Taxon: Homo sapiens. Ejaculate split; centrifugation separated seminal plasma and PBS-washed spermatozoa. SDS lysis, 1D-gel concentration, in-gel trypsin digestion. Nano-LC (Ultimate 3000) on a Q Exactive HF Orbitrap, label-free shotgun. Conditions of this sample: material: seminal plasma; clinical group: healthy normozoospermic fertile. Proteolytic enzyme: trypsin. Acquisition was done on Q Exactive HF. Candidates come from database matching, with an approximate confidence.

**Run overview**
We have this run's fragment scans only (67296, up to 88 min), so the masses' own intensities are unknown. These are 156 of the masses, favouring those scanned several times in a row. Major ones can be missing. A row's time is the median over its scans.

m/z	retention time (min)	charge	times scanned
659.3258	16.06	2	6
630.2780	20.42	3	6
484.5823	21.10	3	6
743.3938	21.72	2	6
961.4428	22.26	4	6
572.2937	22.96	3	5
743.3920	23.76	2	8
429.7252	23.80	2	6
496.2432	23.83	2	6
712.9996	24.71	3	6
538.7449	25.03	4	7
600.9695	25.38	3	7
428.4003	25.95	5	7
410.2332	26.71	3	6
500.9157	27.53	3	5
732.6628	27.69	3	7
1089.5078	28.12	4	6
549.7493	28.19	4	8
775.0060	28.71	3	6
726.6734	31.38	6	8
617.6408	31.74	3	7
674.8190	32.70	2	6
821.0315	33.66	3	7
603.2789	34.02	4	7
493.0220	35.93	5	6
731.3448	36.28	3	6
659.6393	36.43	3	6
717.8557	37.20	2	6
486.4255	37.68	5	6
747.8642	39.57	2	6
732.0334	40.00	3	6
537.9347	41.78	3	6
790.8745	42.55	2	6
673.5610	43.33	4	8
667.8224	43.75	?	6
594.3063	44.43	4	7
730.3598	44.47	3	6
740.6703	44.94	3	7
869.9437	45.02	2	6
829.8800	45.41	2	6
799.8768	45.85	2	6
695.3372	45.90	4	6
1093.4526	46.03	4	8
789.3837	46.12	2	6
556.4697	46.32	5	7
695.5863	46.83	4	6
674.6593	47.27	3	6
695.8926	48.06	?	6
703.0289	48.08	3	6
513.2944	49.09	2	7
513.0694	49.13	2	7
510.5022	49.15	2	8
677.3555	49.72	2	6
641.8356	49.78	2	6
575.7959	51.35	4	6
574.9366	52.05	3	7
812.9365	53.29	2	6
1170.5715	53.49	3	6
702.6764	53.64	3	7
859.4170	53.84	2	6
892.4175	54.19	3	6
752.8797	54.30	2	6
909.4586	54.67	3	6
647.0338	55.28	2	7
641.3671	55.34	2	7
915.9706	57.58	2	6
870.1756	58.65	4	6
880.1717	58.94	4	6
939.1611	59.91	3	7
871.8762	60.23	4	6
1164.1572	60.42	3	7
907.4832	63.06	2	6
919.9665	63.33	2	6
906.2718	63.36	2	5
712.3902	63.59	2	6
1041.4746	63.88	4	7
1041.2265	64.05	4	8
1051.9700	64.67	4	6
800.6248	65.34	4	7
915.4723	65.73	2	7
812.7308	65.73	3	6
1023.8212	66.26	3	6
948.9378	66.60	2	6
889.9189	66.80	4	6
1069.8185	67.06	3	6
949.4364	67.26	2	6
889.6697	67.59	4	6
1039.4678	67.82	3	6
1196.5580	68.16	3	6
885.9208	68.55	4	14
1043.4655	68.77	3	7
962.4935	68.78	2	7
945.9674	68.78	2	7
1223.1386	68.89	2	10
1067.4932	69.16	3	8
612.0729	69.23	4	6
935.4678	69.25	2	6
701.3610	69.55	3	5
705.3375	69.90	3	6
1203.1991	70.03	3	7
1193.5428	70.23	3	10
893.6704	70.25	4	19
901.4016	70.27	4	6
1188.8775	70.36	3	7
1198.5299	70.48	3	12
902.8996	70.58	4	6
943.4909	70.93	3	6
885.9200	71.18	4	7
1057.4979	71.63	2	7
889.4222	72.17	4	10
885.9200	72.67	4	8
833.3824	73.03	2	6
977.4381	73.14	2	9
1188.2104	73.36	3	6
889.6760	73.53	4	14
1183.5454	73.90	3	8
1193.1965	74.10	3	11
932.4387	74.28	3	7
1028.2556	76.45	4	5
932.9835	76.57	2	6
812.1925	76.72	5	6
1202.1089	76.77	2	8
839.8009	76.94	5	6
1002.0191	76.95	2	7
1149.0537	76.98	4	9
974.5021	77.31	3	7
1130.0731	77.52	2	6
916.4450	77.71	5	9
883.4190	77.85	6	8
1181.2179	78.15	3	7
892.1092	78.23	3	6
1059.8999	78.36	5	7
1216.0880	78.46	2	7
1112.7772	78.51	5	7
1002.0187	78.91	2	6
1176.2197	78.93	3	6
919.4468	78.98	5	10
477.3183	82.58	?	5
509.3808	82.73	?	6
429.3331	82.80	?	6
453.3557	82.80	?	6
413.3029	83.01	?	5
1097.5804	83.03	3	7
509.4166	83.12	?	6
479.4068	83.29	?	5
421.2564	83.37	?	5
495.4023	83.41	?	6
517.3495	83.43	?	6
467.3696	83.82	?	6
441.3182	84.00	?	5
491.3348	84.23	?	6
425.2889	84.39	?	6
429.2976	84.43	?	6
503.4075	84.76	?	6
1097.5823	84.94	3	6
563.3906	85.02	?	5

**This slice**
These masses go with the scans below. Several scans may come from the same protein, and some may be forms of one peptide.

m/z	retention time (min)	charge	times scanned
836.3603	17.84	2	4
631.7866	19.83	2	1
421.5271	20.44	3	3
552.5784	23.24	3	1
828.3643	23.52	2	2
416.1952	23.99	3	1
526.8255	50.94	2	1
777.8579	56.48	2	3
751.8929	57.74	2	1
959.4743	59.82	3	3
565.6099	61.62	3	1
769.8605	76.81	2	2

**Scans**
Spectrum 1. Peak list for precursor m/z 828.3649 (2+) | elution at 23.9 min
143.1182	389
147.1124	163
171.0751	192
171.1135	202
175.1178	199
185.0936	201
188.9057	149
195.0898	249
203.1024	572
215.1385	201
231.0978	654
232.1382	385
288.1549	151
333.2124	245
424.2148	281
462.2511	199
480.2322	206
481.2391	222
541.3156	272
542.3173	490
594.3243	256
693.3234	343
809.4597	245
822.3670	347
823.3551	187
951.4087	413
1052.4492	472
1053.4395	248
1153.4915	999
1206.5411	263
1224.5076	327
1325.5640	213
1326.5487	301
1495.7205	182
Best match: GIC[+57.0215]TATTEEAC[+57.0215]MVGR
Conf.: 99%
Also possible: none
Marked peaks: a2 143.1182; b2 171.1135; y1 175.1178; internal TT-H2O 185.0936; internal TT 203.1024; internal TE 231.0978; y2 232.1382; y4 462.2511; y6 693.3234; y7 822.3670; y8 951.4087; y9 1052.4492; y10 1153.4915; y11-H2O 1206.5411; y12 1325.5640

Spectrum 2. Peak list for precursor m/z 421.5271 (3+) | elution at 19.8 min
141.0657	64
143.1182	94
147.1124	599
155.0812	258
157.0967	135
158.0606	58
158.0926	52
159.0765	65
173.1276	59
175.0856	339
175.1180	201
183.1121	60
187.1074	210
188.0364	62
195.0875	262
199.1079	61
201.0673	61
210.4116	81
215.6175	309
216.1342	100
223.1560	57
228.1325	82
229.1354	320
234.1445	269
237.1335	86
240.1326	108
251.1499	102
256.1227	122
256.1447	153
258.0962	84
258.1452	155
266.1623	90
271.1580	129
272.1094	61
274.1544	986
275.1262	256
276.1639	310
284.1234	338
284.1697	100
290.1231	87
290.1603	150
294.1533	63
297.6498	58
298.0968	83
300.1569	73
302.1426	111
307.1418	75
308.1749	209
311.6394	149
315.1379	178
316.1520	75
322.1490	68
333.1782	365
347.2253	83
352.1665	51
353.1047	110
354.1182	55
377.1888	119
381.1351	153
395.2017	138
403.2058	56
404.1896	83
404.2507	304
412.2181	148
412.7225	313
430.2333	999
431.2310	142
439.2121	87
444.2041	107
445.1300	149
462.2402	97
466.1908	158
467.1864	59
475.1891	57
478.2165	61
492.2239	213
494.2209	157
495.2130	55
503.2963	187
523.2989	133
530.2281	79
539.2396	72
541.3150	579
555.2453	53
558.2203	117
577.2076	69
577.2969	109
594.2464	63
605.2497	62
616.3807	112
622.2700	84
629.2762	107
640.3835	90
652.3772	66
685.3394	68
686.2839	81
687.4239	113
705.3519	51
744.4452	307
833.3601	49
Best match: M[+15.9949]C[+57.0215]HLQFPGEK
Conf.: 99%
Also possible: none
Marked peaks: y1 147.1124; y4²⁺ 215.6175; y2-H2O 258.1452; internal PGE 284.1234; y3-NH3 316.1520; y3 333.1782; b3-CH4SO 381.1351; y4-H2O 412.2181; y4 430.2333; b3 445.1300; b8²⁺ 494.2209; internal C[+57.0215]HLQ 539.2396; b4 558.2203; y5 577.2969; b5 686.2839; y6 705.3519

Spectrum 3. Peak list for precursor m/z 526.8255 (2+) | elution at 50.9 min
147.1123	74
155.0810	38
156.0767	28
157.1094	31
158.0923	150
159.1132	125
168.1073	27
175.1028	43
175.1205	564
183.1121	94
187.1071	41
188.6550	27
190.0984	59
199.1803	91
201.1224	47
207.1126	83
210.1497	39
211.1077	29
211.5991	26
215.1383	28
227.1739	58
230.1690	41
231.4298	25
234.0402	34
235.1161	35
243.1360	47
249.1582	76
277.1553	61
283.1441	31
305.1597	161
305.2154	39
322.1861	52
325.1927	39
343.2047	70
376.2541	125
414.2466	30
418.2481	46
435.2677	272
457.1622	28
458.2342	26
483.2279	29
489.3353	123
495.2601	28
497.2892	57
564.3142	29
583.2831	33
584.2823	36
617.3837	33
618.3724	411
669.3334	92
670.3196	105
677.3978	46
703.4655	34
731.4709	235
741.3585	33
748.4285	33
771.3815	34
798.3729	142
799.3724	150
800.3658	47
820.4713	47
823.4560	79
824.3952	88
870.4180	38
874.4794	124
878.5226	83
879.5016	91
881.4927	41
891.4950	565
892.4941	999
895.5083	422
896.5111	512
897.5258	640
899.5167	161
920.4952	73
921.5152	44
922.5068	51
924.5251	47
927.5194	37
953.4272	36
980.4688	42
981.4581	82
Best match: KYRLGLFR
Conf.: 80%
Also possible: none
Marked peaks: y1-H2O 157.1094; y1-NH3 158.0923; y1 175.1205; y2-NH3 305.1597; y2 322.1861; y3-NH3 418.2481; y3 435.2677; b5 618.3724; b7 878.5226; y7 924.5251

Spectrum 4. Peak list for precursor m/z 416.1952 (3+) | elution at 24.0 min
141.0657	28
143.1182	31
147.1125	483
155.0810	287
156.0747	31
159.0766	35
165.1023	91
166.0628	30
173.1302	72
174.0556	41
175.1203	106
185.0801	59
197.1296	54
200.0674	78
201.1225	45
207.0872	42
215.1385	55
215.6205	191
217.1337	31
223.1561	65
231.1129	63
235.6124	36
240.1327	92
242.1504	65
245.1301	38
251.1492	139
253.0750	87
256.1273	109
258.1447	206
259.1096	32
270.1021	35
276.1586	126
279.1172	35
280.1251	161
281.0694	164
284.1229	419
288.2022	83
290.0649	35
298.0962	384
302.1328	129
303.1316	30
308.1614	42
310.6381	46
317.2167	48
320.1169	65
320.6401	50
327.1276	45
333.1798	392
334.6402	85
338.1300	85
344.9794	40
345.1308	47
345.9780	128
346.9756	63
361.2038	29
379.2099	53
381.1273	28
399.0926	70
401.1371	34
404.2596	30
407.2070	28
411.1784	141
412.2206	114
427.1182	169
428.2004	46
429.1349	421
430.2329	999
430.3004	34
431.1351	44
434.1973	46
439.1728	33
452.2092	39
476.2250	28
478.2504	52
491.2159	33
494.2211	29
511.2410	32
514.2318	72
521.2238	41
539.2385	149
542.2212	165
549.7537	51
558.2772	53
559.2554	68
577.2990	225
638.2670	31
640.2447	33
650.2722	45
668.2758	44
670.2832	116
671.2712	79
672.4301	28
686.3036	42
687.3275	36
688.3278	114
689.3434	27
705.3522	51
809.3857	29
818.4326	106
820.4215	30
Against scan 2, this peptide measures about 16.00 Da lighter. Shared peaks include scan 2's y1, y3, y4, y4²⁺, y5 and y6. Moved by the same mass: that scan's b3 to 429.1349, b4 to 542.2212, b5 to 670.2832.
Best match: MC[+57.0215]HLQFPGEK
Conf.: 99%
Also possible: none
Marked peaks: y1 147.1125; internal PG 155.0810; y4²⁺ 215.6205; internal FP-CO 217.1337; internal HL-CO 223.1561; internal LQ 242.1504; internal FP 245.1301; internal HL 251.1492; y2-H2O 258.1447; internal C[+57.0215]H-CO 270.1021; y2 276.1586; internal PGE 284.1229; internal C[+57.0215]H 298.0962; b5-NH3²⁺ 327.1276; y3 333.1798; internal HLQ 379.2099; a3 401.1371; internal C[+57.0215]HL 411.1784; y4-H2O 412.2206; b3 429.1349; y4 430.2329; y8²⁺ 478.2504; internal C[+57.0215]HLQ 539.2385; b4 542.2212; y9-NH3²⁺ 549.7537; y9²⁺ 558.2772; y5 577.2990; b5 670.2832; y6-NH3 688.3278; y6 705.3522; y7 818.4326

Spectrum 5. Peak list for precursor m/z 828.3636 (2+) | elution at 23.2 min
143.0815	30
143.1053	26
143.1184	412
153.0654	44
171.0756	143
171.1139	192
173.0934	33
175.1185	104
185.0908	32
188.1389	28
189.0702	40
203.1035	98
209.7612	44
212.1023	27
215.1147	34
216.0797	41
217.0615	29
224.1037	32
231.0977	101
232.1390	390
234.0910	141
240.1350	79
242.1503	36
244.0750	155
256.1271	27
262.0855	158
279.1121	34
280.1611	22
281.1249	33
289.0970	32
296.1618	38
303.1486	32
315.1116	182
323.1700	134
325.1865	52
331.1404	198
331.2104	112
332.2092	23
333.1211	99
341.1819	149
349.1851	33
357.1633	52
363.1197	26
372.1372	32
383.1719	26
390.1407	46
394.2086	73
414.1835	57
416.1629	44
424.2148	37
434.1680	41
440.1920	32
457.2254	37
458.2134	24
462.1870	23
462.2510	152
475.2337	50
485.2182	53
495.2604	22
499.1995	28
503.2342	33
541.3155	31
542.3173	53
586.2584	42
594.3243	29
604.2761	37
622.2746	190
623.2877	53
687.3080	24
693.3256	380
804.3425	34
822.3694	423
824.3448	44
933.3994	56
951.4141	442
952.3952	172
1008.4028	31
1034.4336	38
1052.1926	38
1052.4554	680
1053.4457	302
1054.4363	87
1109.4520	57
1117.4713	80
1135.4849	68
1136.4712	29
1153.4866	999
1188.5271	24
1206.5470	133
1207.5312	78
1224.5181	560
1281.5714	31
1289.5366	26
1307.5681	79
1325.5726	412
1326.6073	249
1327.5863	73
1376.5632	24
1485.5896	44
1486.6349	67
Same precursor as scan 1. Shared peaks include scan 1's y2, y4, y6, y7, y8, y9, y10 and y12.
Best match: GIC[+57.0215]TATTEEAC[+57.0215]MVGR
Conf.: 99%
Also possible: none
Marked peaks: a2 143.1184; b2 171.1139; internal TA 173.0934; y1 175.1185; internal TT-H2O 185.0908; internal TT 203.1035; y2-NH3 215.1147; internal TE 231.0977; y2 232.1390; internal C[+57.0215]T-CO 234.0910; internal C[+57.0215]T-H2O 244.0750; internal C[+57.0215]T 262.0855; a3 303.1486; internal C[+57.0215]TA-H2O 315.1116; b3 331.1404; y3 331.2104; internal C[+57.0215]TA 333.1211; b4-H2O 414.1835; internal C[+57.0215]TAT 434.1680; internal AC[+57.0215]MV 462.1870; y4 462.2510; a5 475.2337; b5-H2O 485.2182; b5 503.2342; b6-H2O 586.2584; b6 604.2761; y5 622.2746; b7-H2O 687.3080; y6 693.3256; y7-H2O 804.3425; y7 822.3694; y8-H2O 933.3994; y8 951.4141; b10 1034.4336; y9 1052.4554; y10-H2O 1135.4849; y10-NH3 1136.4712; y10 1153.4866; y11-H2O 1206.5470; y11-NH3 1207.5312; y11 1224.5181; y12-H2O 1307.5681; y12 1325.5726; y13 1485.5896

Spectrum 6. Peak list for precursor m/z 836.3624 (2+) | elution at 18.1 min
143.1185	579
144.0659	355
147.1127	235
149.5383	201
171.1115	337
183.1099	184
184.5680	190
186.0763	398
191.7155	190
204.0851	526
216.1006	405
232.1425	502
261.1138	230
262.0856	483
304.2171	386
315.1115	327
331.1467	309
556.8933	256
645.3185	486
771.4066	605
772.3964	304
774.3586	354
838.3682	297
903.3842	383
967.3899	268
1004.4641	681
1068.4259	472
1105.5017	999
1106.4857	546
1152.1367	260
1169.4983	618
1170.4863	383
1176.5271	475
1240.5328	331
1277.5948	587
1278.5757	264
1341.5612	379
Relative to scan 1, the neutral mass is about 15.99 Da heavier. Recurring here: that scan's b2 and y2. Moved by the same mass: that scan's y7 to 838.3682, y8 to 967.3899, y9 to 1068.4259, y10 to 1169.4983, y12 to 1341.5612.
Best match: GIC[+57.0215]TATTEEAC[+57.0215]M[+15.9949]VGR
Conf.: 99%
Also possible: none
Marked peaks: a2 143.1185; b2 171.1115; y2 232.1425; b3 331.1467; y6-CH4SO 645.3185; y7-CH4SO 774.3586; y7 838.3682; y8 967.3899; y9 1068.4259; y10-CH4SO 1105.5017; y10 1169.4983; y11-CH4SO 1176.5271; y11 1240.5328; y12 1341.5612

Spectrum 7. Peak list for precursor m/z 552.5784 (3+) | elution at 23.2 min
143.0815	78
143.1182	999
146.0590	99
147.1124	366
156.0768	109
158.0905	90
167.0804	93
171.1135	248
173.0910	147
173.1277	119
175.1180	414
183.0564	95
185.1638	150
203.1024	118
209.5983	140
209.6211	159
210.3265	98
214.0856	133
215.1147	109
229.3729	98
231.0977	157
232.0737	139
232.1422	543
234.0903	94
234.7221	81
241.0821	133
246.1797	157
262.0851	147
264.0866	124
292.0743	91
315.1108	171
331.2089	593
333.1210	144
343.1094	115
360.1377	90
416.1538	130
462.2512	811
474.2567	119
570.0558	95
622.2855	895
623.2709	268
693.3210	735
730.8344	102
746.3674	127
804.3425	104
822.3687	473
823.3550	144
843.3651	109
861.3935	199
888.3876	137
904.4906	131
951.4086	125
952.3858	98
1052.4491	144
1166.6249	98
The same neutral mass as scan 5, at another charge and at about the same time. Recurring here: scan 5's y2, y3, y4, y5, y6, y7, y8 and y9.
Best match: GIC[+57.0215]TATTEEAC[+57.0215]MVGR
Conf.: 99%
Also possible: none
Marked peaks: a2 143.1182; y1-NH3 158.0905; b2 171.1135; internal TA 173.0910; y1 175.1180; internal TT 203.1024; y2-NH3 215.1147; internal TE 231.0977; y2 232.1422; internal C[+57.0215]T-CO 234.0903; internal C[+57.0215]T 262.0851; y3 331.2089; y4 462.2512; y5 622.2855; y6 693.3210; y7-H2O 804.3425; y7 822.3687; y8 951.4086; y9 1052.4491

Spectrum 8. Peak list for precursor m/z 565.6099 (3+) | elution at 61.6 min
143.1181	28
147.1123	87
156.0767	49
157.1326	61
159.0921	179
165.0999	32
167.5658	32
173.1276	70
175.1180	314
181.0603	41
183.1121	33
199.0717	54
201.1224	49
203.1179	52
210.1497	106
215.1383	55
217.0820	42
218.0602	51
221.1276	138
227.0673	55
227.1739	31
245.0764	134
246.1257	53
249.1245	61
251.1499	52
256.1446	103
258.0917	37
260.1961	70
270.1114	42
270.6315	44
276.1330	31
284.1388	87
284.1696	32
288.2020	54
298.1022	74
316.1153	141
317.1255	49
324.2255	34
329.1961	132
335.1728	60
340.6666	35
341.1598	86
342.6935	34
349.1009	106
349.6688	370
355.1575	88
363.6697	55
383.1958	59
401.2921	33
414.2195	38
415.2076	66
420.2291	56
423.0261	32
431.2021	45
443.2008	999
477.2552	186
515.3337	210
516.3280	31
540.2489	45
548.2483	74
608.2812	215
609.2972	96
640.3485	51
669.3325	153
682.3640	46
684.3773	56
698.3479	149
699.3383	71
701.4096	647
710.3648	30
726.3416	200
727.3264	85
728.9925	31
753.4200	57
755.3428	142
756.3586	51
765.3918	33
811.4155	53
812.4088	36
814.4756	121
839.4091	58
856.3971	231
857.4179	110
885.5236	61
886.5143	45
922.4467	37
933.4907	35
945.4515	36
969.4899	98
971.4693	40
Best match: RDGNPWLTFMGC[+57.0215]LK
Conf.: 99%
Also possible: none
Marked peaks: y1 147.1123; b3-H2O²⁺ 156.0767; imm(W) 159.0921; y2 260.1961; b5²⁺ 270.6315; internal MGC[+57.0215] 349.1009; b6-NH3²⁺ 355.1575; b6²⁺ 363.6697; a4 415.2076; y3 420.2291; b4 443.2008; y4 477.2552; b5 540.2489; y5 608.2812; b6 726.3416; y6 755.3428; a7 811.4155; b7 839.4091; y7 856.3971; b8-H2O 922.4467; y8 969.4899

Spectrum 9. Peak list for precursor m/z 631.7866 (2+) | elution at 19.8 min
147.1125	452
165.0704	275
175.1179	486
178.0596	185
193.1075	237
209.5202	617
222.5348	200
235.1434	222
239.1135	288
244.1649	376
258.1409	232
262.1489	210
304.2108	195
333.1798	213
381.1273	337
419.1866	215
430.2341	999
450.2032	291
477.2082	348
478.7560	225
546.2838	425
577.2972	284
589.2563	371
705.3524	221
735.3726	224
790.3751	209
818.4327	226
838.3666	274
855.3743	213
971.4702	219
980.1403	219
Same neutral mass as scan 2, at another charge and at about the same time. The peaks in common include that scan's y1, y3, y4, y5 and y6.
Best match: M[+15.9949]C[+57.0215]HLQFPGEK
Conf.: 99%
Also possible: none
Marked peaks: y1 147.1125; y2-H2O 258.1409; y3 333.1798; y4 430.2341; y5 577.2972; y6 705.3524; y7 818.4327

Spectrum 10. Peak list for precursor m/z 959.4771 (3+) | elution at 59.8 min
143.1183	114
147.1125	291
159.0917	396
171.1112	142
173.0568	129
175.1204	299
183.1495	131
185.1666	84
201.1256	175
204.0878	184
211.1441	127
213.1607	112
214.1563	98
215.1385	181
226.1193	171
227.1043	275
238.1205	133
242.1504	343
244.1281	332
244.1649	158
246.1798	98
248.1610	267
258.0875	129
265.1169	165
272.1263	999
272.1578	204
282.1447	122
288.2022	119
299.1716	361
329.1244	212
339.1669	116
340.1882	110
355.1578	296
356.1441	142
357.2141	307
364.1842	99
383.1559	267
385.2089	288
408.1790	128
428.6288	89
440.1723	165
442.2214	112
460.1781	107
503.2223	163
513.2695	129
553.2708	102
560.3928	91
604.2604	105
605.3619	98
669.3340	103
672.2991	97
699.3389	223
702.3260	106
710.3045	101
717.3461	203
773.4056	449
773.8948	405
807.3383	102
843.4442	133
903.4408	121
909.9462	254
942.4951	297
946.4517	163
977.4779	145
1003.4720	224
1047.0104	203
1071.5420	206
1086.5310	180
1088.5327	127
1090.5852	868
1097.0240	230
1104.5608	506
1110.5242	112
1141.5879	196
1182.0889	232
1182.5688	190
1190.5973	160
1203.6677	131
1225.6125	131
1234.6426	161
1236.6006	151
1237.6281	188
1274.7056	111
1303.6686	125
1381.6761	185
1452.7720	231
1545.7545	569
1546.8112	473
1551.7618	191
Best match: not identified

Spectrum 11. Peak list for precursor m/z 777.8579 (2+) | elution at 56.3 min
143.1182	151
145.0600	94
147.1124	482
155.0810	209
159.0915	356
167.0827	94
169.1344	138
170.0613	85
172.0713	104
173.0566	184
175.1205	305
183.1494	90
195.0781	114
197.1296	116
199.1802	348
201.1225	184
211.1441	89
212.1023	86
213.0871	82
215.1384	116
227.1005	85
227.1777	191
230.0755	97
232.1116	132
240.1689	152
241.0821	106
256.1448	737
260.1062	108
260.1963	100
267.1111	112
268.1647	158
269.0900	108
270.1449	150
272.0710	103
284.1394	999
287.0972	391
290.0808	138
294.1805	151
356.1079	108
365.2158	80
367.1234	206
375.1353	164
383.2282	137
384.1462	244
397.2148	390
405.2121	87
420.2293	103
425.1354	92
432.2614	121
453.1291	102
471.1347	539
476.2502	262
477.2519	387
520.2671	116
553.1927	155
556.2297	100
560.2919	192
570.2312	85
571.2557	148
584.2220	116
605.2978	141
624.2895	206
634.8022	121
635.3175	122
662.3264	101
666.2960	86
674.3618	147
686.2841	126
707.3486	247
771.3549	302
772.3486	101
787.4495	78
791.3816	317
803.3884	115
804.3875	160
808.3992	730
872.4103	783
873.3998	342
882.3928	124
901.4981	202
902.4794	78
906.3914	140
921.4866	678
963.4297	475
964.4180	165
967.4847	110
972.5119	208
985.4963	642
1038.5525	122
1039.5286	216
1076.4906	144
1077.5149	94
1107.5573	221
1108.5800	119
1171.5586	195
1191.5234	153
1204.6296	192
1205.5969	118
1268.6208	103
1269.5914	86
Compared with scan 8, the neutral mass is about 140.11 Da lighter. The peaks in common include scan 8's y1, y2, y3 and y4.
Best match: DGNPWLTFM[+15.9949]GC[+57.0215]LK
Conf.: 99%
Also possible: none
Marked peaks: a2 145.0600; y1 147.1124; imm(W) 159.0915; b2 173.0566; y2 260.1963; b3-H2O 269.0900; b3 287.0972; b4-NH3 367.1234; b4 384.1462; y3 420.2293; y4 477.2519; y5-CH4SO 560.2919; b5 570.2312; y5 624.2895; y10²⁺ 634.8022; b6-NH3 666.2960; y6 771.3549; y7-CH4SO 808.3992; y7 872.4103; y8-CH4SO 921.4866; y8-H2O 967.4847; y8 985.4963; y9 1171.5586; y10-CH4SO 1204.6296; y10 1268.6208
Further peaks fit a co-eluting peptide: EC[+57.0215]PGIEPVC[+57.0215]VDLGDWEATER, 3+, precursor 778.01. Ions: y1 175.1205; b2 290.0808; y3 405.2121; y4 476.2502; b6 686.2841; y7 906.3914; y10 1191.5234

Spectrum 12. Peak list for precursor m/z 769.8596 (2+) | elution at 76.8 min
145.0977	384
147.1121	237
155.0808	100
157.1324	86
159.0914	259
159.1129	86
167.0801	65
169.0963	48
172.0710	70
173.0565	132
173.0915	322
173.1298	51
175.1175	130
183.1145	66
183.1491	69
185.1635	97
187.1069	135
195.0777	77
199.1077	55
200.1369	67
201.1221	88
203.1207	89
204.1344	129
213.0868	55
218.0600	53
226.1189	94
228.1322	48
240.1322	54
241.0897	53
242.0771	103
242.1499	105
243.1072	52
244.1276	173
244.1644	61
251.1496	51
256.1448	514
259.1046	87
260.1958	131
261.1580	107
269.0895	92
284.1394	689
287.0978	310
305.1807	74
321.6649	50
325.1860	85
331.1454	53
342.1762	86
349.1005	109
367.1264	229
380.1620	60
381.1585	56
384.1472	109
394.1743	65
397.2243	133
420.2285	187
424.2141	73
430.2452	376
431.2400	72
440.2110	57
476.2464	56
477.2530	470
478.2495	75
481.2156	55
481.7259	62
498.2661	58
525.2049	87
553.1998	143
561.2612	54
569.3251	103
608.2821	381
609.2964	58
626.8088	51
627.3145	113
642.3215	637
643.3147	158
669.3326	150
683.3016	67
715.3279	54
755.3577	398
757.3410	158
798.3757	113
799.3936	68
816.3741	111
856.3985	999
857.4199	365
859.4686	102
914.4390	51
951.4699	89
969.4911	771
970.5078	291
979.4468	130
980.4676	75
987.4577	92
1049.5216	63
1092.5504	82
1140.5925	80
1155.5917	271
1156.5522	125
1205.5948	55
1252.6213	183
Against scan 11, this peptide measures about 16.00 Da lighter. The peaks in common include that scan's b2, b3, b4, y1, y2, y3 and y4. Moved by the same mass: that scan's y5 to 608.2821, y6 to 755.3577, y7 to 856.3985, y8 to 969.4911, y10 to 1252.6213.
Best match: DGNPWLTFMGC[+57.0215]LK
Conf.: 99%
Also possible: none
Marked peaks: y1 147.1121; imm(W) 159.0914; b2 173.0565; a3 259.1046; y2 260.1958; b3-H2O 269.0895; b3 287.0978; internal GC[+57.0215]L 331.1454; internal MGC[+57.0215] 349.1005; b4-NH3 367.1264; internal TFM 380.1620; b4 384.1472; internal PWL 397.2243; y3 420.2285; y8-H2O²⁺ 476.2464; y4 477.2530; internal PWLT 498.2661; b5-NH3 553.1998; y5 608.2821; y10²⁺ 626.8088; b6 683.3016; y6 755.3577; y7 856.3985; y8-H2O 951.4699; y8 969.4911; y9 1155.5917; y10 1252.6213

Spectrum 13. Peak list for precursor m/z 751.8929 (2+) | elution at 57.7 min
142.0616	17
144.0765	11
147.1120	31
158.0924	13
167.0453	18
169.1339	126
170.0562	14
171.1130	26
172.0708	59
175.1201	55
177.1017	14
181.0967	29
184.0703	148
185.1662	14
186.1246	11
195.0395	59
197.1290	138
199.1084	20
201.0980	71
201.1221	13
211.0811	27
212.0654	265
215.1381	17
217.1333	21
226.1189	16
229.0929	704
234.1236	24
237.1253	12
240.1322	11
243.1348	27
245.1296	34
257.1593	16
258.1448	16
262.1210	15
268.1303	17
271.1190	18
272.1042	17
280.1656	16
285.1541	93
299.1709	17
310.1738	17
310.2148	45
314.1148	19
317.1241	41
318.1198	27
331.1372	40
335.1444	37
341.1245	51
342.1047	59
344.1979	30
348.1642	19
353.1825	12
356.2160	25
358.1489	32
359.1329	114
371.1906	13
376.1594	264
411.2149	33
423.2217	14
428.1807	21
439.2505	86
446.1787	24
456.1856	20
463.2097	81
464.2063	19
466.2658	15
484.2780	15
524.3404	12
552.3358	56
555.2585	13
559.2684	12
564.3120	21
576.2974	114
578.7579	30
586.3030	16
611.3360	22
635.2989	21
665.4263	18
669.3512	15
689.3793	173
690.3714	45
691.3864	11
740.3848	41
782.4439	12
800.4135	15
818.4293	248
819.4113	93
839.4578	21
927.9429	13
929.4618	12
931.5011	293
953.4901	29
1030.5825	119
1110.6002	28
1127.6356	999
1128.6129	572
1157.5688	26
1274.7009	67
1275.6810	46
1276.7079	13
Best match: unidentified

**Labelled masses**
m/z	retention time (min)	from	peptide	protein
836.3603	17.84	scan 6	GIC[+57.0215]TATTEEAC[+57.0215]M[+15.9949]VGR	PATE1
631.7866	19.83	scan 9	M[+15.9949]C[+57.0215]HLQFPGEK	PATE1
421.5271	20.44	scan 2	M[+15.9949]C[+57.0215]HLQFPGEK	PATE1
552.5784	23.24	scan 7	GIC[+57.0215]TATTEEAC[+57.0215]MVGR	PATE1
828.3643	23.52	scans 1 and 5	GIC[+57.0215]TATTEEAC[+57.0215]MVGR	PATE1
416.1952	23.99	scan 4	MC[+57.0215]HLQFPGEK	PATE1
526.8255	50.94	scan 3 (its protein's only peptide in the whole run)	KYRLGLFR (uncertain)	ARAP3, if the peptide is right (rests on one peptide)
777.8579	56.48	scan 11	DGNPWLTFM[+15.9949]GC[+57.0215]LK	PATE1
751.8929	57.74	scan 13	no label	-
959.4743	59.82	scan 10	no label	-
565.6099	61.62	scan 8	RDGNPWLTFMGC[+57.0215]LK	PATE1
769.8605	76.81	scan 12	DGNPWLTFMGC[+57.0215]LK	PATE1

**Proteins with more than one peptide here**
- Scans 1, 2, 4, 5, 6, 7, 8, 9, 11 and 12: 4 peptides of Prostate and testis expressed protein 1 (PATE1, Q8WXA2). These scans cover residues 50-59, 65-79 and 83-96 of its 126 residues.